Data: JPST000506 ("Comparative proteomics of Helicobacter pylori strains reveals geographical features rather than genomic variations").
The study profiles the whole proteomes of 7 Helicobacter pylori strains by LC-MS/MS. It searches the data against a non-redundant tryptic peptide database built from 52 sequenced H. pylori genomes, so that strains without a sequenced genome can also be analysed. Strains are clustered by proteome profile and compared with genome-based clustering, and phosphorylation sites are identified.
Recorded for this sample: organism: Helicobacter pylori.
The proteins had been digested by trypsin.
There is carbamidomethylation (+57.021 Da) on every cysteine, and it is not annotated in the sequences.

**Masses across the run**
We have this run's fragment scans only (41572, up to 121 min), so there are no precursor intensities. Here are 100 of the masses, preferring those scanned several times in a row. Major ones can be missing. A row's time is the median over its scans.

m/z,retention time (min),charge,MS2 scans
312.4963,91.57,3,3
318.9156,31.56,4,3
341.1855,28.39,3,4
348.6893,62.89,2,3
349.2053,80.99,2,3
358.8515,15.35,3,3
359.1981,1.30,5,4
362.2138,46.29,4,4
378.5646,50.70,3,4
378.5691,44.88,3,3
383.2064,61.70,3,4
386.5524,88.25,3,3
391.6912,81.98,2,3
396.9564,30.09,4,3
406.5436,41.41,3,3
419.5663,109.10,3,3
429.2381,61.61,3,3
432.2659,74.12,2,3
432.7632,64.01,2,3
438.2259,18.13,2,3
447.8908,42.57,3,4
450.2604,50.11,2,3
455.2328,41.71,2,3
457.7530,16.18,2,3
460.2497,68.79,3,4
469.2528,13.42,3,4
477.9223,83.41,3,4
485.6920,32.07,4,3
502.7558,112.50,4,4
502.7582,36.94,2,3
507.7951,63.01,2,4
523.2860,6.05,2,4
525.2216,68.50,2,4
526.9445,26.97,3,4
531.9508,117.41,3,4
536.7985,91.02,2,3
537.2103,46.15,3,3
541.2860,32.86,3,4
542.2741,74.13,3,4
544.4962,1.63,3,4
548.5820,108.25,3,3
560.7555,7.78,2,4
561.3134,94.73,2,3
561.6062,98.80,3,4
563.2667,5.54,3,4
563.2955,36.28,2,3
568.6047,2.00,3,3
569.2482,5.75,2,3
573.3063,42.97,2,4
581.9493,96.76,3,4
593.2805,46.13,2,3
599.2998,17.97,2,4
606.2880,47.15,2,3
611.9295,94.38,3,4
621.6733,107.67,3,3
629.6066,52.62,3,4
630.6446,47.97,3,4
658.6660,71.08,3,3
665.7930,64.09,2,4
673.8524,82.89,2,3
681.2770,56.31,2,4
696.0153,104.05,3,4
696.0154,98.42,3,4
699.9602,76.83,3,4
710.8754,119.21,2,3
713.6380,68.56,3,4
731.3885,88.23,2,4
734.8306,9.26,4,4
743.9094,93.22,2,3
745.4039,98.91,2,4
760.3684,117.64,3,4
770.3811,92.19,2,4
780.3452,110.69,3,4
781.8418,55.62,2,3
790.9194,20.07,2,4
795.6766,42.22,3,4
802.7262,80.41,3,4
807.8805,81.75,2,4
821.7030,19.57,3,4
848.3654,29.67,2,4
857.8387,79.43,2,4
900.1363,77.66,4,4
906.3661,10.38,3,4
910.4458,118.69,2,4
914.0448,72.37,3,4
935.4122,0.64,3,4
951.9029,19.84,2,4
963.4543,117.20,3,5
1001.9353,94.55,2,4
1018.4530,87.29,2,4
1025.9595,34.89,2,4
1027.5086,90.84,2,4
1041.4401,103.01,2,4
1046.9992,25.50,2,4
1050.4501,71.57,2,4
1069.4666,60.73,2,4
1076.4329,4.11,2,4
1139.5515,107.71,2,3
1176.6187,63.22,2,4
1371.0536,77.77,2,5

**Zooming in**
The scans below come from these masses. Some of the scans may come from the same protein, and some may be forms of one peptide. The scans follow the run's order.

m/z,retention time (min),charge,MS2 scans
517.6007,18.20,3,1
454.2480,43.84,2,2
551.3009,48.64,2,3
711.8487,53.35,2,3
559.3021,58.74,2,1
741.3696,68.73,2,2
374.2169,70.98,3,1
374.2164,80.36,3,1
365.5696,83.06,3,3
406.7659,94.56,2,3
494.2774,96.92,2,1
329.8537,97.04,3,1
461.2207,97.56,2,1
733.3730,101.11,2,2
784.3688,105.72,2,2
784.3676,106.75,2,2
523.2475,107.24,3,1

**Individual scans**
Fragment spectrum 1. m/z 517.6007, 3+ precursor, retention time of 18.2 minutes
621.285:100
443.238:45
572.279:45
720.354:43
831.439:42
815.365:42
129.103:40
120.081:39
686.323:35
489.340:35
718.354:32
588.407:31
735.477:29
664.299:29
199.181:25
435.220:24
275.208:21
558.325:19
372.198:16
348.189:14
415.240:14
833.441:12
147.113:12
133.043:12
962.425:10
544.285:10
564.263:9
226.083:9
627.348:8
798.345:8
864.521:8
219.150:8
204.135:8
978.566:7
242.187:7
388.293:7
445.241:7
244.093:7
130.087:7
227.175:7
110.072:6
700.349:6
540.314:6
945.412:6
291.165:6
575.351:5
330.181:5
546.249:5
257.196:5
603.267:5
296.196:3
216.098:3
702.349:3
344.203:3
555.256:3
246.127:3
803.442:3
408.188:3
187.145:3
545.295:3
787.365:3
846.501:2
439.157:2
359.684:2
Suggested sequence: KSQTLCIVGESGSGK, probability 99%
From: Peptide ABC transporter ATP-binding protein (BIZ48_00915, A0A1Q9JBD3)
Fragment annotation: [(621.285, "y7"), (720.354, "y8"), (831.439, "b7"), (129.103, "y1-H2O"), (718.354, "b6"), (435.220, "y5"), (558.325, "b5"), (348.189, "y4"), (833.441, "y9"), (147.113, "y1"), (133.043, "C(cam) immonium"), (564.263, "y6"), (204.135, "y2"), (445.241, "b4"), (130.087, "y1-NH3"), (700.349, "b6-H2O"), (540.314, "b5-H2O"), (291.165, "y3"), (330.181, "y4-H2O"), (546.249, "y6-H2O"), (603.267, "y7-H2O"), (702.349, "y8-H2O"), (803.442, "a7"), (359.684, "b6^2")]
Another precursor seems to contribute: RTNAENEFVTIKK, charge 3, m/z 517.28; its peaks: y2 275.208, b3 372.198, y3 388.293, b4 443.238, y4 489.340, b5 572.279, y5 588.407, b6 686.323, y6 735.477, b7 815.365, y7 864.521, y8 978.566

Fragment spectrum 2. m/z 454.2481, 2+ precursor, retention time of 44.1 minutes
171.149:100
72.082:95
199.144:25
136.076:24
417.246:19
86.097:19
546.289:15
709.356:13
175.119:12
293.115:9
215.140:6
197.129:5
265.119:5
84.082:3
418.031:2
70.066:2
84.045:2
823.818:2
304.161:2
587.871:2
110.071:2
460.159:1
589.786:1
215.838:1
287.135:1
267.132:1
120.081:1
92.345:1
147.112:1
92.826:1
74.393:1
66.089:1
Suggested sequence: VVYELER, probability 99%
From: Peptide ABC transporter ATP-binding protein (BIZ48_00915, A0A1Q9JBD3)
Fragment annotation: [(171.149, "a2"), (72.082, "V immonium"), (199.144, "b2"), (136.076, "Y immonium"), (417.246, "y3"), (86.097, "L/I immonium"), (546.289, "y4"), (709.356, "y5"), (175.119, "y1"), (293.115, "int. YE"), (265.119, "int. YE-CO"), (84.045, "E-H2O immonium"), (304.161, "y2"), (287.135, "y2-NH3")]

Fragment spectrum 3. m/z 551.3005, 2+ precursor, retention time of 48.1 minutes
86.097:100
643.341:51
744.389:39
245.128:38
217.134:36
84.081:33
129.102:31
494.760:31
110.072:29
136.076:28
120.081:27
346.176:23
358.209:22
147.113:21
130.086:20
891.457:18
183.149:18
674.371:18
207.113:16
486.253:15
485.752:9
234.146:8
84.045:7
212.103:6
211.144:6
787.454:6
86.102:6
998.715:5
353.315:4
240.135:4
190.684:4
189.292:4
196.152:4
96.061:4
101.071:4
Suggested sequence: IPFTPTSPNK, probability 99%
From: Phosphatidate cytidylyltransferase (EGM89_03585, A0AB74KLT2)
Fragment annotation: [(86.097, "L/I immonium"), (643.341, "y6"), (744.389, "b7"), (245.128, "int. PF"), (217.134, "int. PF-CO"), (84.081, "K-NH3 immonium"), (129.102, "y1-H2O"), (494.760, "y9^2"), (120.081, "F immonium"), (346.176, "int. PFT"), (358.209, "b3"), (147.113, "y1"), (130.086, "y1-NH3"), (891.457, "y8"), (183.149, "a2"), (485.752, "y9-H2O^2"), (212.103, "int. PN"), (211.144, "b2")]

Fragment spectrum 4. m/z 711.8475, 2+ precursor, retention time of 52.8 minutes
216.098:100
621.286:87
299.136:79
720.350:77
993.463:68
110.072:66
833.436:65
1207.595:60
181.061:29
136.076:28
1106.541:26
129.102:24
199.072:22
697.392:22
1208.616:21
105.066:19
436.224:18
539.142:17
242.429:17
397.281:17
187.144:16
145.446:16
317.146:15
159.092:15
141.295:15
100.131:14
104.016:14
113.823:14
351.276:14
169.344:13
Compared with scan 1, this peptide measures about 128.10 Da lighter. Recurring here: that scan's y7, y8 and y9. Shifted by that mass: that scan's b4 to 317.146 (b3 here).
Suggested sequence: SQTLCIVGESGSGK, probability 90%
From: Peptide ABC transporter ATP-binding protein (BIZ48_00915, A0A1Q9JBD3)
Fragment annotation: [(216.098, "b2"), (621.286, "y7"), (299.136, "b3-H2O"), (720.350, "y8"), (993.463, "y10"), (833.436, "y9"), (1207.595, "y12"), (1106.541, "y11"), (129.102, "y1-H2O"), (199.072, "b2-NH3"), (317.146, "b3")]

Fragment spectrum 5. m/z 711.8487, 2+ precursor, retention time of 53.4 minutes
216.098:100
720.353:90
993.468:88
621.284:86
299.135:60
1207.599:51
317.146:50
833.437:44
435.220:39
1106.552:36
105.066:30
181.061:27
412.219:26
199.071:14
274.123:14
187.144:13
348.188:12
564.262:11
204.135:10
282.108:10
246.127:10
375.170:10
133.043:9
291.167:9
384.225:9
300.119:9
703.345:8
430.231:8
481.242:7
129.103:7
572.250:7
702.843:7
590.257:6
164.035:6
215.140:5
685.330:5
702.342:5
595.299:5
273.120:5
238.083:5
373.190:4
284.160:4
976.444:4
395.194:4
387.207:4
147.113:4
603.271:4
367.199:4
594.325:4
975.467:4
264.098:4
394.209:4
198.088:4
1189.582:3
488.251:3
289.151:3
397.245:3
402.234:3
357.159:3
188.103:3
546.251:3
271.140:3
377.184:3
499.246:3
Same precursor as scan 4. Recurring here: that scan's b2, b3, y7, y8, y9, y10, y11 and y12.
Suggested sequence: SQTLCIVGESGSGK, probability 99%
From: Peptide ABC transporter ATP-binding protein (BIZ48_00915, A0A1Q9JBD3)
Fragment annotation: [(216.098, "b2"), (720.353, "y8"), (993.468, "y10"), (621.284, "y7"), (299.135, "b3-H2O"), (1207.599, "y12"), (317.146, "b3"), (833.437, "y9"), (435.220, "y5"), (1106.552, "y11"), (412.219, "b4-H2O"), (199.071, "b2-NH3"), (274.123, "int. LC"), (187.144, "int. TL-CO"), (348.188, "y4"), (564.262, "y6"), (204.135, "y2"), (246.127, "int. LC-CO"), (375.170, "int. TLC"), (133.043, "C(cam) immonium"), (291.167, "y3"), (300.119, "b3-NH3"), (703.345, "b6"), (430.231, "b4"), (129.103, "y1-H2O"), (572.250, "b5-H2O"), (702.843, "prec-H2O^2"), (590.257, "b5"), (215.140, "int. TL"), (685.330, "b6-H2O"), (702.342, "y8-H2O"), (595.299, "y12-H2O^2"), (373.190, "int. CIV"), (976.444, "y10-NH3"), (387.207, "int. LCI"), (147.113, "y1"), (603.271, "y7-H2O"), (198.088, "b2-H2O"), (1189.582, "y12-H2O"), (488.251, "int. TLCI"), (289.151, "a3"), (402.234, "a4"), (357.159, "int. TLC-H2O"), (188.103, "a2"), (546.251, "y6-H2O")]

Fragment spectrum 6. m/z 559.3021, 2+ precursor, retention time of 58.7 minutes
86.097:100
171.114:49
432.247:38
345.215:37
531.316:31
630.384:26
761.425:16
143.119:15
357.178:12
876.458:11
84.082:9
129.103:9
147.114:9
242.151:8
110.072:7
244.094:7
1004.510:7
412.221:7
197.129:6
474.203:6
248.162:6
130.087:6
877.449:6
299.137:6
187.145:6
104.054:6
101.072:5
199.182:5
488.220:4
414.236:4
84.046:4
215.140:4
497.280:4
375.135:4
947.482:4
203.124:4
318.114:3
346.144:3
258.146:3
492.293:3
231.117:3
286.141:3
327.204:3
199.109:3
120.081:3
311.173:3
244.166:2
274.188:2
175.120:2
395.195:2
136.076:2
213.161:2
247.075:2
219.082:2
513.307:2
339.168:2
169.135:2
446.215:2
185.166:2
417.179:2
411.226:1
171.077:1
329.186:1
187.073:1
Suggested sequence: LGADMVVSPTK, probability 99%
From: Potassium channel protein (kch, A0A377RLP7)
Fragment annotation: [(86.097, "L/I immonium"), (171.114, "b2"), (432.247, "y4"), (345.215, "y3"), (531.316, "y5"), (630.384, "y6"), (761.425, "y7"), (143.119, "a2"), (357.178, "b4"), (876.458, "y8"), (84.082, "K-NH3 immonium"), (129.103, "y1-H2O"), (147.114, "y1"), (242.151, "b3"), (244.094, "int. GAD"), (1004.510, "y10"), (248.162, "y2"), (130.087, "y1-NH3"), (104.054, "M immonium"), (488.220, "b5"), (414.236, "y4-H2O"), (375.135, "int. GADM"), (947.482, "y9"), (203.124, "int. MV-CO"), (318.114, "int. ADM"), (346.144, "int. DMV"), (231.117, "int. MV"), (286.141, "int. SPT"), (327.204, "y3-H2O"), (199.109, "int. PT"), (247.075, "int. DM"), (219.082, "int. DM-CO"), (513.307, "y5-H2O"), (339.168, "b4-H2O"), (417.179, "int. ADMV"), (329.186, "a4"), (187.073, "int. AD")]

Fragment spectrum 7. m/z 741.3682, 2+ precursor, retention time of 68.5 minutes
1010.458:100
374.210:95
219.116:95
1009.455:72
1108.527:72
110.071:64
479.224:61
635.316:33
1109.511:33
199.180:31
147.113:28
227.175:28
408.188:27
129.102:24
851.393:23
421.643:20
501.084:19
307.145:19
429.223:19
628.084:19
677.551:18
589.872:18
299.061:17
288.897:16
Suggested sequence: LLM(+15.99)VGTSEGVATCK, probability 99%
From: Potassium channel protein (kch, A0A377RLP7)
Fragment annotation: [(374.210, "b3"), (1009.455, "y10"), (1108.527, "y11"), (479.224, "y4"), (635.316, "y6"), (199.180, "a2"), (147.113, "y1"), (227.175, "b2"), (408.188, "y3"), (129.102, "y1-H2O"), (851.393, "y8"), (307.145, "y2")]

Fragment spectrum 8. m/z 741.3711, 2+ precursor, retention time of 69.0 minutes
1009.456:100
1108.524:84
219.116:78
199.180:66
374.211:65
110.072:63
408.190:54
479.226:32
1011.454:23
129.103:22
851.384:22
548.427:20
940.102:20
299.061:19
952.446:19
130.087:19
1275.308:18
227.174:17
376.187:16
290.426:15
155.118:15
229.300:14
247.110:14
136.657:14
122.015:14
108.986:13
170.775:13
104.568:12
The same precursor as scan 7. The peaks in common include that scan's b2, b3, y3, y4, y8, y10 and y11.
Suggested sequence: LLM(+15.99)VGTSEGVATCK, probability 99%
From: Potassium channel protein (kch, A0A377RLP7)
Fragment annotation: [(1009.456, "y10"), (1108.524, "y11"), (219.116, "int. M(+15.99)V-CO"), (199.180, "a2"), (374.211, "b3"), (408.190, "y3"), (479.226, "y4"), (129.103, "y1-H2O"), (851.384, "y8"), (130.087, "y1-NH3"), (227.174, "b2"), (247.110, "int. M(+15.99)V")]

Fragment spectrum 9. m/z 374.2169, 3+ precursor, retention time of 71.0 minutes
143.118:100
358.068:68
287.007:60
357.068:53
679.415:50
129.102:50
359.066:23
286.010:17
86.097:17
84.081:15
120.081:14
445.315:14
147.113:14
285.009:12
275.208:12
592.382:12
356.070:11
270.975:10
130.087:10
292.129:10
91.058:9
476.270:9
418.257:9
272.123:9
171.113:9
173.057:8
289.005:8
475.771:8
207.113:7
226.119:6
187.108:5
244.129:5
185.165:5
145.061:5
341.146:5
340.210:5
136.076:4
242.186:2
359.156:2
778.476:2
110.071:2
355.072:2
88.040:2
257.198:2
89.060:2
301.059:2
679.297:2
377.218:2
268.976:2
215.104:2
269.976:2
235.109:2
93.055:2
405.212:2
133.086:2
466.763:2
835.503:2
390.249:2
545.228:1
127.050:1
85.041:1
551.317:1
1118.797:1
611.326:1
Suggested sequence: AVDGVSFGLKK, probability 99%
From: Peptide ABC transporter ATP-binding protein (BIZ48_00915, A0A1Q9JBD3)
Fragment annotation: [(143.118, "a2"), (679.415, "y6"), (129.102, "y1-H2O"), (86.097, "L/I immonium"), (84.081, "K-NH3 immonium"), (120.081, "F immonium"), (445.315, "y4"), (147.113, "y1"), (275.208, "y2"), (592.382, "y5"), (130.087, "y1-NH3"), (292.129, "int. SFG"), (418.257, "y8^2"), (272.123, "int. VDG"), (171.113, "b2"), (475.771, "y9^2"), (226.119, "int. GVS-H2O"), (244.129, "int. GVS"), (340.210, "y6^2"), (359.156, "int. DGVS"), (778.476, "y7"), (88.040, "D immonium"), (257.198, "y2-H2O"), (405.212, "int. SFGL"), (466.763, "y9-H2O^2"), (835.503, "y8")]

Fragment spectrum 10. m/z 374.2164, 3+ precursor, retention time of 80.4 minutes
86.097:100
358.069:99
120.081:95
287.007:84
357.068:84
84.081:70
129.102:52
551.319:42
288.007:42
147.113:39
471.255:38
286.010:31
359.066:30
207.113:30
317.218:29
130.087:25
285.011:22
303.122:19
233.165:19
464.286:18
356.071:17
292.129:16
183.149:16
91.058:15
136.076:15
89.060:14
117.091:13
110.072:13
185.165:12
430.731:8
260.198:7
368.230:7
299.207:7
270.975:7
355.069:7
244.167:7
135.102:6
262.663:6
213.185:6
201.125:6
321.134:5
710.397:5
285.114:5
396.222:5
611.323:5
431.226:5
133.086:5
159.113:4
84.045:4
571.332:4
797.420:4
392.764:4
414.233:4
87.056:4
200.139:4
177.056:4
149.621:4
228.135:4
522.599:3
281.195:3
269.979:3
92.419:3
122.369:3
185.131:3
Suggested sequence: KAVDGVSFGLK, probability 99%
From: Peptide ABC transporter ATP-binding protein (BIZ48_00915, A0A1Q9JBD3)
Fragment annotation: [(86.097, "L/I immonium"), (120.081, "F immonium"), (84.081, "K-NH3 immonium"), (129.102, "y1-H2O"), (551.319, "y5"), (147.113, "y1"), (471.255, "b5"), (317.218, "y3"), (130.087, "y1-NH3"), (464.286, "y4"), (292.129, "int. SFG"), (260.198, "y2"), (299.207, "b3"), (396.222, "b4-H2O"), (431.226, "b9^2"), (159.113, "y3^2"), (414.233, "b4"), (200.139, "b2"), (281.195, "b3-H2O")]

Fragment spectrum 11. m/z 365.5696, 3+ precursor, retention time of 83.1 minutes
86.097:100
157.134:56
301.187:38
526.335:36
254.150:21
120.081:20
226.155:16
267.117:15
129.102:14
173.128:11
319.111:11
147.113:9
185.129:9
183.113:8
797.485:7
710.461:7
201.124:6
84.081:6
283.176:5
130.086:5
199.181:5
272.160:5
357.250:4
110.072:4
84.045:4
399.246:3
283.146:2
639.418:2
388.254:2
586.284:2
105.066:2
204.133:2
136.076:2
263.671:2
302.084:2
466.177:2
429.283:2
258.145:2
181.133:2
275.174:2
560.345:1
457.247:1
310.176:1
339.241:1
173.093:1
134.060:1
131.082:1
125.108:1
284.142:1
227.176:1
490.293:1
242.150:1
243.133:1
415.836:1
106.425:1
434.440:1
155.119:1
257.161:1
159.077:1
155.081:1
Suggested sequence: ALLSAIPKPGK, probability 99%
From: Peptide ABC transporter ATP-binding protein (BIZ48_00915, A0A1Q9JBD3)
Fragment annotation: [(86.097, "L/I immonium"), (157.134, "a2"), (301.187, "y3"), (526.335, "y5"), (254.150, "int. LSA-H2O"), (226.155, "int. PK"), (129.102, "y1-H2O"), (173.128, "int. LS-CO"), (147.113, "y1"), (185.129, "b2"), (183.113, "int. LS-H2O"), (797.485, "y8"), (710.461, "y7"), (201.124, "int. LS"), (84.081, "K-NH3 immonium"), (283.176, "y3-H2O"), (130.086, "y1-NH3"), (199.181, "int. LL-CO"), (272.160, "int. LSA"), (399.246, "y8^2"), (639.418, "y6"), (204.133, "y2"), (263.671, "y5^2"), (429.283, "y4"), (339.241, "int. IPK"), (131.082, "int. SA-CO"), (227.176, "int. LL"), (159.077, "int. SA"), (155.081, "int. PG")]

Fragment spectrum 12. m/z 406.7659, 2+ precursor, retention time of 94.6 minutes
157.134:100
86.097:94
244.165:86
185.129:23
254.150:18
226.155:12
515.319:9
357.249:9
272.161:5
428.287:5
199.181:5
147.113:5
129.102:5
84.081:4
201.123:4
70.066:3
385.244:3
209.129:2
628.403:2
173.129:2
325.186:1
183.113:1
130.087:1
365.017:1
Relative to scan 11, the neutral mass is about 282.17 Da lighter. Recurring here: that scan's b2 and y1. Moved by the same mass: that scan's y5 to 244.165 (y2 here), y6 to 357.249 (y3 here), y7 to 428.287 (y4 here), y8 to 515.319 (y5 here).
Suggested sequence: ALLSAIPK, probability 99%
From: Peptide ABC transporter ATP-binding protein (BIZ48_00915, A0A1Q9JBD3)
Fragment annotation: [(157.134, "a2"), (86.097, "L/I immonium"), (244.165, "y2"), (185.129, "b2"), (254.150, "int. LSA-H2O"), (226.155, "y2-H2O"), (515.319, "y5"), (357.249, "y3"), (272.161, "int. LSA"), (428.287, "y4"), (147.113, "y1"), (129.102, "y1-H2O"), (84.081, "K-NH3 immonium"), (201.123, "int. LS"), (70.066, "P immonium"), (385.244, "b4"), (628.403, "y6"), (173.129, "int. LS-CO"), (183.113, "int. LS-H2O"), (130.087, "y1-NH3")]

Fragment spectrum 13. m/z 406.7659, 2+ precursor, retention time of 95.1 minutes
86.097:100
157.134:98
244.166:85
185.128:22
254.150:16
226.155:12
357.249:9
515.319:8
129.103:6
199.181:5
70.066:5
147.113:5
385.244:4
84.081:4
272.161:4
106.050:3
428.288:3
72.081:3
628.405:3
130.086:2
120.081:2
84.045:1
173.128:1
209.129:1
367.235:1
The same precursor as scan 12. The peaks in common include scan 12's b2, b4, y1, y2, y3, y4, y5 and y6.
Suggested sequence: ALLSAIPK, probability 99%
From: Peptide ABC transporter ATP-binding protein (BIZ48_00915, A0A1Q9JBD3)
Fragment annotation: [(86.097, "L/I immonium"), (157.134, "a2"), (244.166, "y2"), (185.128, "b2"), (254.150, "int. LSA-H2O"), (226.155, "y2-H2O"), (357.249, "y3"), (515.319, "y5"), (129.103, "y1-H2O"), (70.066, "P immonium"), (147.113, "y1"), (385.244, "b4"), (84.081, "K-NH3 immonium"), (272.161, "int. LSA"), (428.288, "y4"), (628.405, "y6"), (130.086, "y1-NH3"), (367.235, "b4-H2O")]

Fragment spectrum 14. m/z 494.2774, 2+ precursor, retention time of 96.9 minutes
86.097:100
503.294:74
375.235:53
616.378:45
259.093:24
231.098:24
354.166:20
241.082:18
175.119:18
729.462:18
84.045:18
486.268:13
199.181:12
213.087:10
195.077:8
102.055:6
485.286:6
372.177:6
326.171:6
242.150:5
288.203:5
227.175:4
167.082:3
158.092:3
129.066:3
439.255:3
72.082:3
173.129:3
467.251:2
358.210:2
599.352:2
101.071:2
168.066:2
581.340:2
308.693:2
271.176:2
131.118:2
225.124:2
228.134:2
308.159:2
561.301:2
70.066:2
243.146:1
Suggested sequence: EELLQSIR, probability 99%
From: Adenine phosphoribosyltransferase (apt, O25296)
Fragment annotation: [(86.097, "L/I immonium"), (503.294, "y4"), (375.235, "y3"), (616.378, "y5"), (259.093, "b2"), (231.098, "a2"), (354.166, "b3-H2O"), (241.082, "b2-H2O"), (175.119, "y1"), (729.462, "y6"), (84.045, "E-H2O immonium"), (486.268, "y4-NH3"), (199.181, "int. LL-CO"), (102.055, "a1"), (485.286, "y4-H2O"), (372.177, "b3"), (242.150, "int. LQ"), (288.203, "y2"), (227.175, "int. LL"), (158.092, "y1-NH3"), (467.251, "b4-H2O"), (358.210, "y3-NH3"), (599.352, "y5-NH3"), (101.071, "Q immonium"), (308.693, "y5^2"), (271.176, "y2-NH3"), (243.146, "y4-H2O^2")]

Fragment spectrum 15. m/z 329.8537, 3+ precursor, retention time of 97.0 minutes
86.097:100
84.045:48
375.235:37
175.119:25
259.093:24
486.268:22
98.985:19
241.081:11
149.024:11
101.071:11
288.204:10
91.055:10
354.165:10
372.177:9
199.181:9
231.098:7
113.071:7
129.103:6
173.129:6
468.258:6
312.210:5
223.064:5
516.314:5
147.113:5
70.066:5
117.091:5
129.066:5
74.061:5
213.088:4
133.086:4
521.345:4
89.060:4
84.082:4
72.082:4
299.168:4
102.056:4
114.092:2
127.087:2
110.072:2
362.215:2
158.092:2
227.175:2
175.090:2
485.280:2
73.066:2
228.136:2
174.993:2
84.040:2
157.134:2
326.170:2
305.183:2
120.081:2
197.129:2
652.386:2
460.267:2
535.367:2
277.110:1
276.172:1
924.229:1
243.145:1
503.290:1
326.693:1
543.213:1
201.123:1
The same neutral mass as scan 14, in a different charge state and at about the same time. The peaks in common include that scan's b2, b3, y1, y2, y3 and y4.
Suggested sequence: EELLQSIR, probability 99%
From: Adenine phosphoribosyltransferase (apt, O25296)
Fragment annotation: [(86.097, "L/I immonium"), (84.045, "E-H2O immonium"), (375.235, "y3"), (175.119, "y1"), (259.093, "b2"), (486.268, "y4-NH3"), (241.081, "b2-H2O"), (101.071, "Q immonium"), (288.204, "y2"), (354.165, "b3-H2O"), (372.177, "b3"), (199.181, "int. LL-CO"), (231.098, "a2"), (173.129, "int. SI-CO"), (102.056, "a1"), (158.092, "y1-NH3"), (227.175, "int. LL"), (485.280, "y4-H2O"), (243.145, "y4-H2O^2"), (503.290, "y4"), (201.123, "int. SI")]

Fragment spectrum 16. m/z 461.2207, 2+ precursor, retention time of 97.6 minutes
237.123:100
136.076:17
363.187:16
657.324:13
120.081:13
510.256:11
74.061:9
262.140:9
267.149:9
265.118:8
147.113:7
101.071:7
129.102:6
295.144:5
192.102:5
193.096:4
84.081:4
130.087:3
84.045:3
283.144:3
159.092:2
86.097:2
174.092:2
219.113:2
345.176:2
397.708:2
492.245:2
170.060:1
Suggested sequence: TYFFTDK, probability 99%
From: Peptide ABC transporter ATP-binding protein (BIZ48_00915, A0A1Q9JBD3)
Fragment annotation: [(237.123, "a2"), (136.076, "Y immonium"), (363.187, "y3"), (657.324, "y5"), (120.081, "F immonium"), (510.256, "y4"), (74.061, "a1"), (262.140, "y2"), (267.149, "int. FF-CO"), (265.118, "b2"), (147.113, "y1"), (129.102, "y1-H2O"), (295.144, "int. FF"), (84.081, "K-NH3 immonium"), (130.087, "y1-NH3"), (345.176, "y3-H2O"), (492.245, "y4-H2O")]

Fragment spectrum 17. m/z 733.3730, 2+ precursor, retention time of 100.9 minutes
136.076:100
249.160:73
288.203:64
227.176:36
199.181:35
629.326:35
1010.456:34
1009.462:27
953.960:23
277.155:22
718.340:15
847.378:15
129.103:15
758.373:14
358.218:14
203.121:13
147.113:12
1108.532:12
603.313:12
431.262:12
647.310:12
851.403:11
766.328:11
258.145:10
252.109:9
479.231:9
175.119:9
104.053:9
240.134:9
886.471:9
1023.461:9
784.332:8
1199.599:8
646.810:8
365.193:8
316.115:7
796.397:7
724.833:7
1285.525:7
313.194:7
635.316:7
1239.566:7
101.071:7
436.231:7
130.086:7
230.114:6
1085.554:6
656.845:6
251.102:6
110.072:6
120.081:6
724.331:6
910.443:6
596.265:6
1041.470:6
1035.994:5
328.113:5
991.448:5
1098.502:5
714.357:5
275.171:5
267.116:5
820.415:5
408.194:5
Relative to scan 7, this peptide measures about 15.99 Da lighter. Shared peaks include that scan's b2, y1, y3, y4, y6, y8, y10 and y11. Moved by the same mass: that scan's b3 to 358.218.
Suggested sequence: LLMVGTSEGVATCK, probability 99%
From: Potassium channel protein (kch, A0A377RLP7)
Fragment annotation: [(227.176, "b2"), (199.181, "a2"), (1009.462, "y10"), (129.103, "y1-H2O"), (358.218, "b3"), (147.113, "y1"), (1108.532, "y11"), (851.403, "y8"), (258.145, "int. VGT"), (479.231, "y4"), (104.053, "M immonium"), (240.134, "int. VGT-H2O"), (635.316, "y6"), (1239.566, "y12"), (130.086, "y1-NH3"), (991.448, "y10-H2O"), (408.194, "y3")]

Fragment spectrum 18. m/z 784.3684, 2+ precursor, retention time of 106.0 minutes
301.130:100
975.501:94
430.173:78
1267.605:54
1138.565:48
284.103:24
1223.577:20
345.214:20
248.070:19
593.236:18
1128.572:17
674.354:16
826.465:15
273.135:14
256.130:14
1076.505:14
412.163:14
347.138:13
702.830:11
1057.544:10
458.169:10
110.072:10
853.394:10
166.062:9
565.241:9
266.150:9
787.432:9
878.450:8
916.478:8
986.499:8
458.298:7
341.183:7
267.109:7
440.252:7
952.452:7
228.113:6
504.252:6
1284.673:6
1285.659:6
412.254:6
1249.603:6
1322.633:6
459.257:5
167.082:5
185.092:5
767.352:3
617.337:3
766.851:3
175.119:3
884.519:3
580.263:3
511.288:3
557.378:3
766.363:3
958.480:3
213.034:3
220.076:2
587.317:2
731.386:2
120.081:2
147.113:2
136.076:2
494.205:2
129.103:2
Suggested sequence: YHEYPFNLSGGQR, probability 99%
From: Peptide ABC transporter ATP-binding protein (BIZ48_00915, A0A1Q9JBD3)
Fragment annotation: [(301.130, "b2"), (975.501, "y9"), (430.173, "b3"), (1267.605, "y11"), (1138.565, "y10"), (593.236, "b4"), (273.135, "a2"), (412.163, "b3-H2O"), (702.830, "y12^2"), (110.072, "H immonium"), (565.241, "a4"), (878.450, "y8"), (267.109, "int. HE"), (504.252, "y5"), (1249.603, "y11-H2O"), (617.337, "y6"), (175.119, "y1"), (958.480, "y9-NH3"), (731.386, "y7"), (120.081, "F immonium"), (136.076, "Y immonium")]

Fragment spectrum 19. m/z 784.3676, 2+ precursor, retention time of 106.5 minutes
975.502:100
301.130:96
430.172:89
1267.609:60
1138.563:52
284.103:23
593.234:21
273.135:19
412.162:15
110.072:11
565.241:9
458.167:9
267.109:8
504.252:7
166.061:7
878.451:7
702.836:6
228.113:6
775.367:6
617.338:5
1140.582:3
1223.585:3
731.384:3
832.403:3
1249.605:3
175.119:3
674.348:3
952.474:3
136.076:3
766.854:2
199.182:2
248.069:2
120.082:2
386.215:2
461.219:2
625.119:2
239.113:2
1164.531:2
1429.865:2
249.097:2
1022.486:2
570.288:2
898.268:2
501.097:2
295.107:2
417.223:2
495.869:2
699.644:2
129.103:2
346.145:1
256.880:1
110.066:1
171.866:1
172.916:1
The same precursor as scan 18. Shared peaks include that scan's y5, y6, y7, y8, y9, y10, y11 and y12^2.
Suggested sequence: YHEYPFNLSGGQR, probability 99%
From: Peptide ABC transporter ATP-binding protein (BIZ48_00915, A0A1Q9JBD3)
Fragment annotation: [(975.502, "y9"), (301.130, "b2"), (430.172, "b3"), (1267.609, "y11"), (1138.563, "y10"), (593.234, "b4"), (273.135, "a2"), (412.162, "b3-H2O"), (110.072, "H immonium"), (565.241, "a4"), (267.109, "int. HE"), (504.252, "y5"), (878.451, "y8"), (702.836, "y12^2"), (775.367, "prec-H2O^2"), (617.338, "y6"), (731.384, "y7"), (1249.605, "y11-H2O"), (175.119, "y1"), (136.076, "Y immonium"), (120.082, "F immonium"), (239.113, "int. HE-CO"), (249.097, "int. HE-H2O"), (417.223, "y4")]

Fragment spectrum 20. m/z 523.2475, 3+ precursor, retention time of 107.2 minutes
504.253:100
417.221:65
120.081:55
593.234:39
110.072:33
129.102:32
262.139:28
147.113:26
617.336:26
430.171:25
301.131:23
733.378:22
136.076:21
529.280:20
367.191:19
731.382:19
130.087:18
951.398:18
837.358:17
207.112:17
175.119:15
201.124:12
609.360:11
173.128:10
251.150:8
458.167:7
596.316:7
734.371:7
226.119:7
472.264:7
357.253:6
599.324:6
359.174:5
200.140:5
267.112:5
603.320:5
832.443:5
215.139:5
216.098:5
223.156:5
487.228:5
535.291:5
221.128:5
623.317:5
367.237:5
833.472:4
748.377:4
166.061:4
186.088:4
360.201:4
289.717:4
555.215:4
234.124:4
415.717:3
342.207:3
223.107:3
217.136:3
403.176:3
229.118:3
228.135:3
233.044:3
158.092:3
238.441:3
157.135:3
The same neutral mass as scan 19, in a different charge state. Recurring here: scan 19's b2, b3, b4, y1, y4, y5, y6 and y7.
Suggested sequence: YHEYPFNLSGGQR, probability 99%
From: Peptide ABC transporter ATP-binding protein (BIZ48_00915, A0A1Q9JBD3)
Fragment annotation: [(504.253, "y5"), (417.221, "y4"), (120.081, "F immonium"), (593.234, "b4"), (110.072, "H immonium"), (617.336, "y6"), (430.171, "b3"), (301.131, "b2"), (136.076, "Y immonium"), (731.382, "y7"), (951.398, "b7"), (837.358, "b6"), (175.119, "y1"), (201.124, "int. LS"), (173.128, "int. LS-CO"), (599.324, "y6-H2O"), (359.174, "int. PFN"), (200.140, "int. NL-CO"), (267.112, "int. HE"), (487.228, "y5-NH3"), (186.088, "int. GQ"), (360.201, "y3"), (228.135, "int. NL"), (158.092, "y1-NH3")]

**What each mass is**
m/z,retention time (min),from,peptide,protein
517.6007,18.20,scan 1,KSQTLCIVGESGSGK,Peptide ABC transporter ATP-binding protein (A0A1Q9JBD3)
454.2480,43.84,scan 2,VVYELER,Peptide ABC transporter ATP-binding protein (A0A1Q9JBD3)
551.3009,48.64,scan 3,IPFTPTSPNK,Phosphatidate cytidylyltransferase (A0AB74KLT2)
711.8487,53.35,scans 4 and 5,SQTLCIVGESGSGK,Peptide ABC transporter ATP-binding protein (A0A1Q9JBD3)
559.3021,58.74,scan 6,LGADMVVSPTK,kch
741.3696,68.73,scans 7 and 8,LLM(+15.99)VGTSEGVATCK,kch
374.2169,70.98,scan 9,AVDGVSFGLKK,Peptide ABC transporter ATP-binding protein (A0A1Q9JBD3)
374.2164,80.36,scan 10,KAVDGVSFGLK,Peptide ABC transporter ATP-binding protein (A0A1Q9JBD3)
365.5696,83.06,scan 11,ALLSAIPKPGK,Peptide ABC transporter ATP-binding protein (A0A1Q9JBD3)
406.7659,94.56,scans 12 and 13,ALLSAIPK,Peptide ABC transporter ATP-binding protein (A0A1Q9JBD3)
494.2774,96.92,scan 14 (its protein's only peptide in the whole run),EELLQSIR,apt (rests on one peptide)
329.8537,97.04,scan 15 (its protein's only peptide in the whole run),EELLQSIR,apt (rests on one peptide)
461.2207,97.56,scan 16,TYFFTDK,Peptide ABC transporter ATP-binding protein (A0A1Q9JBD3)
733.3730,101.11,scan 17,LLMVGTSEGVATCK,kch
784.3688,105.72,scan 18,YHEYPFNLSGGQR,Peptide ABC transporter ATP-binding protein (A0A1Q9JBD3)
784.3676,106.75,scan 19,YHEYPFNLSGGQR,Peptide ABC transporter ATP-binding protein (A0A1Q9JBD3)
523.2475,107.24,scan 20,YHEYPFNLSGGQR,Peptide ABC transporter ATP-binding protein (A0A1Q9JBD3)

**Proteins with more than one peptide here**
- Scans 1, 2, 4, 5, 9, 10, 11, 12, 13, 16, 18, 19 and 20: 9 peptides of Peptide ABC transporter ATP-binding protein (BIZ48_00915, A0A1Q9JBD3). These scans cover residues 10-16, 20-45, 132-138, 148-160 and 253-263 of its 287 residues.
- Scans 6, 7, 8 and 17: 2 peptides of Potassium channel protein (kch, A0A377RLP7). These scans cover residues 251-261 and 348-361 of its 378 residues.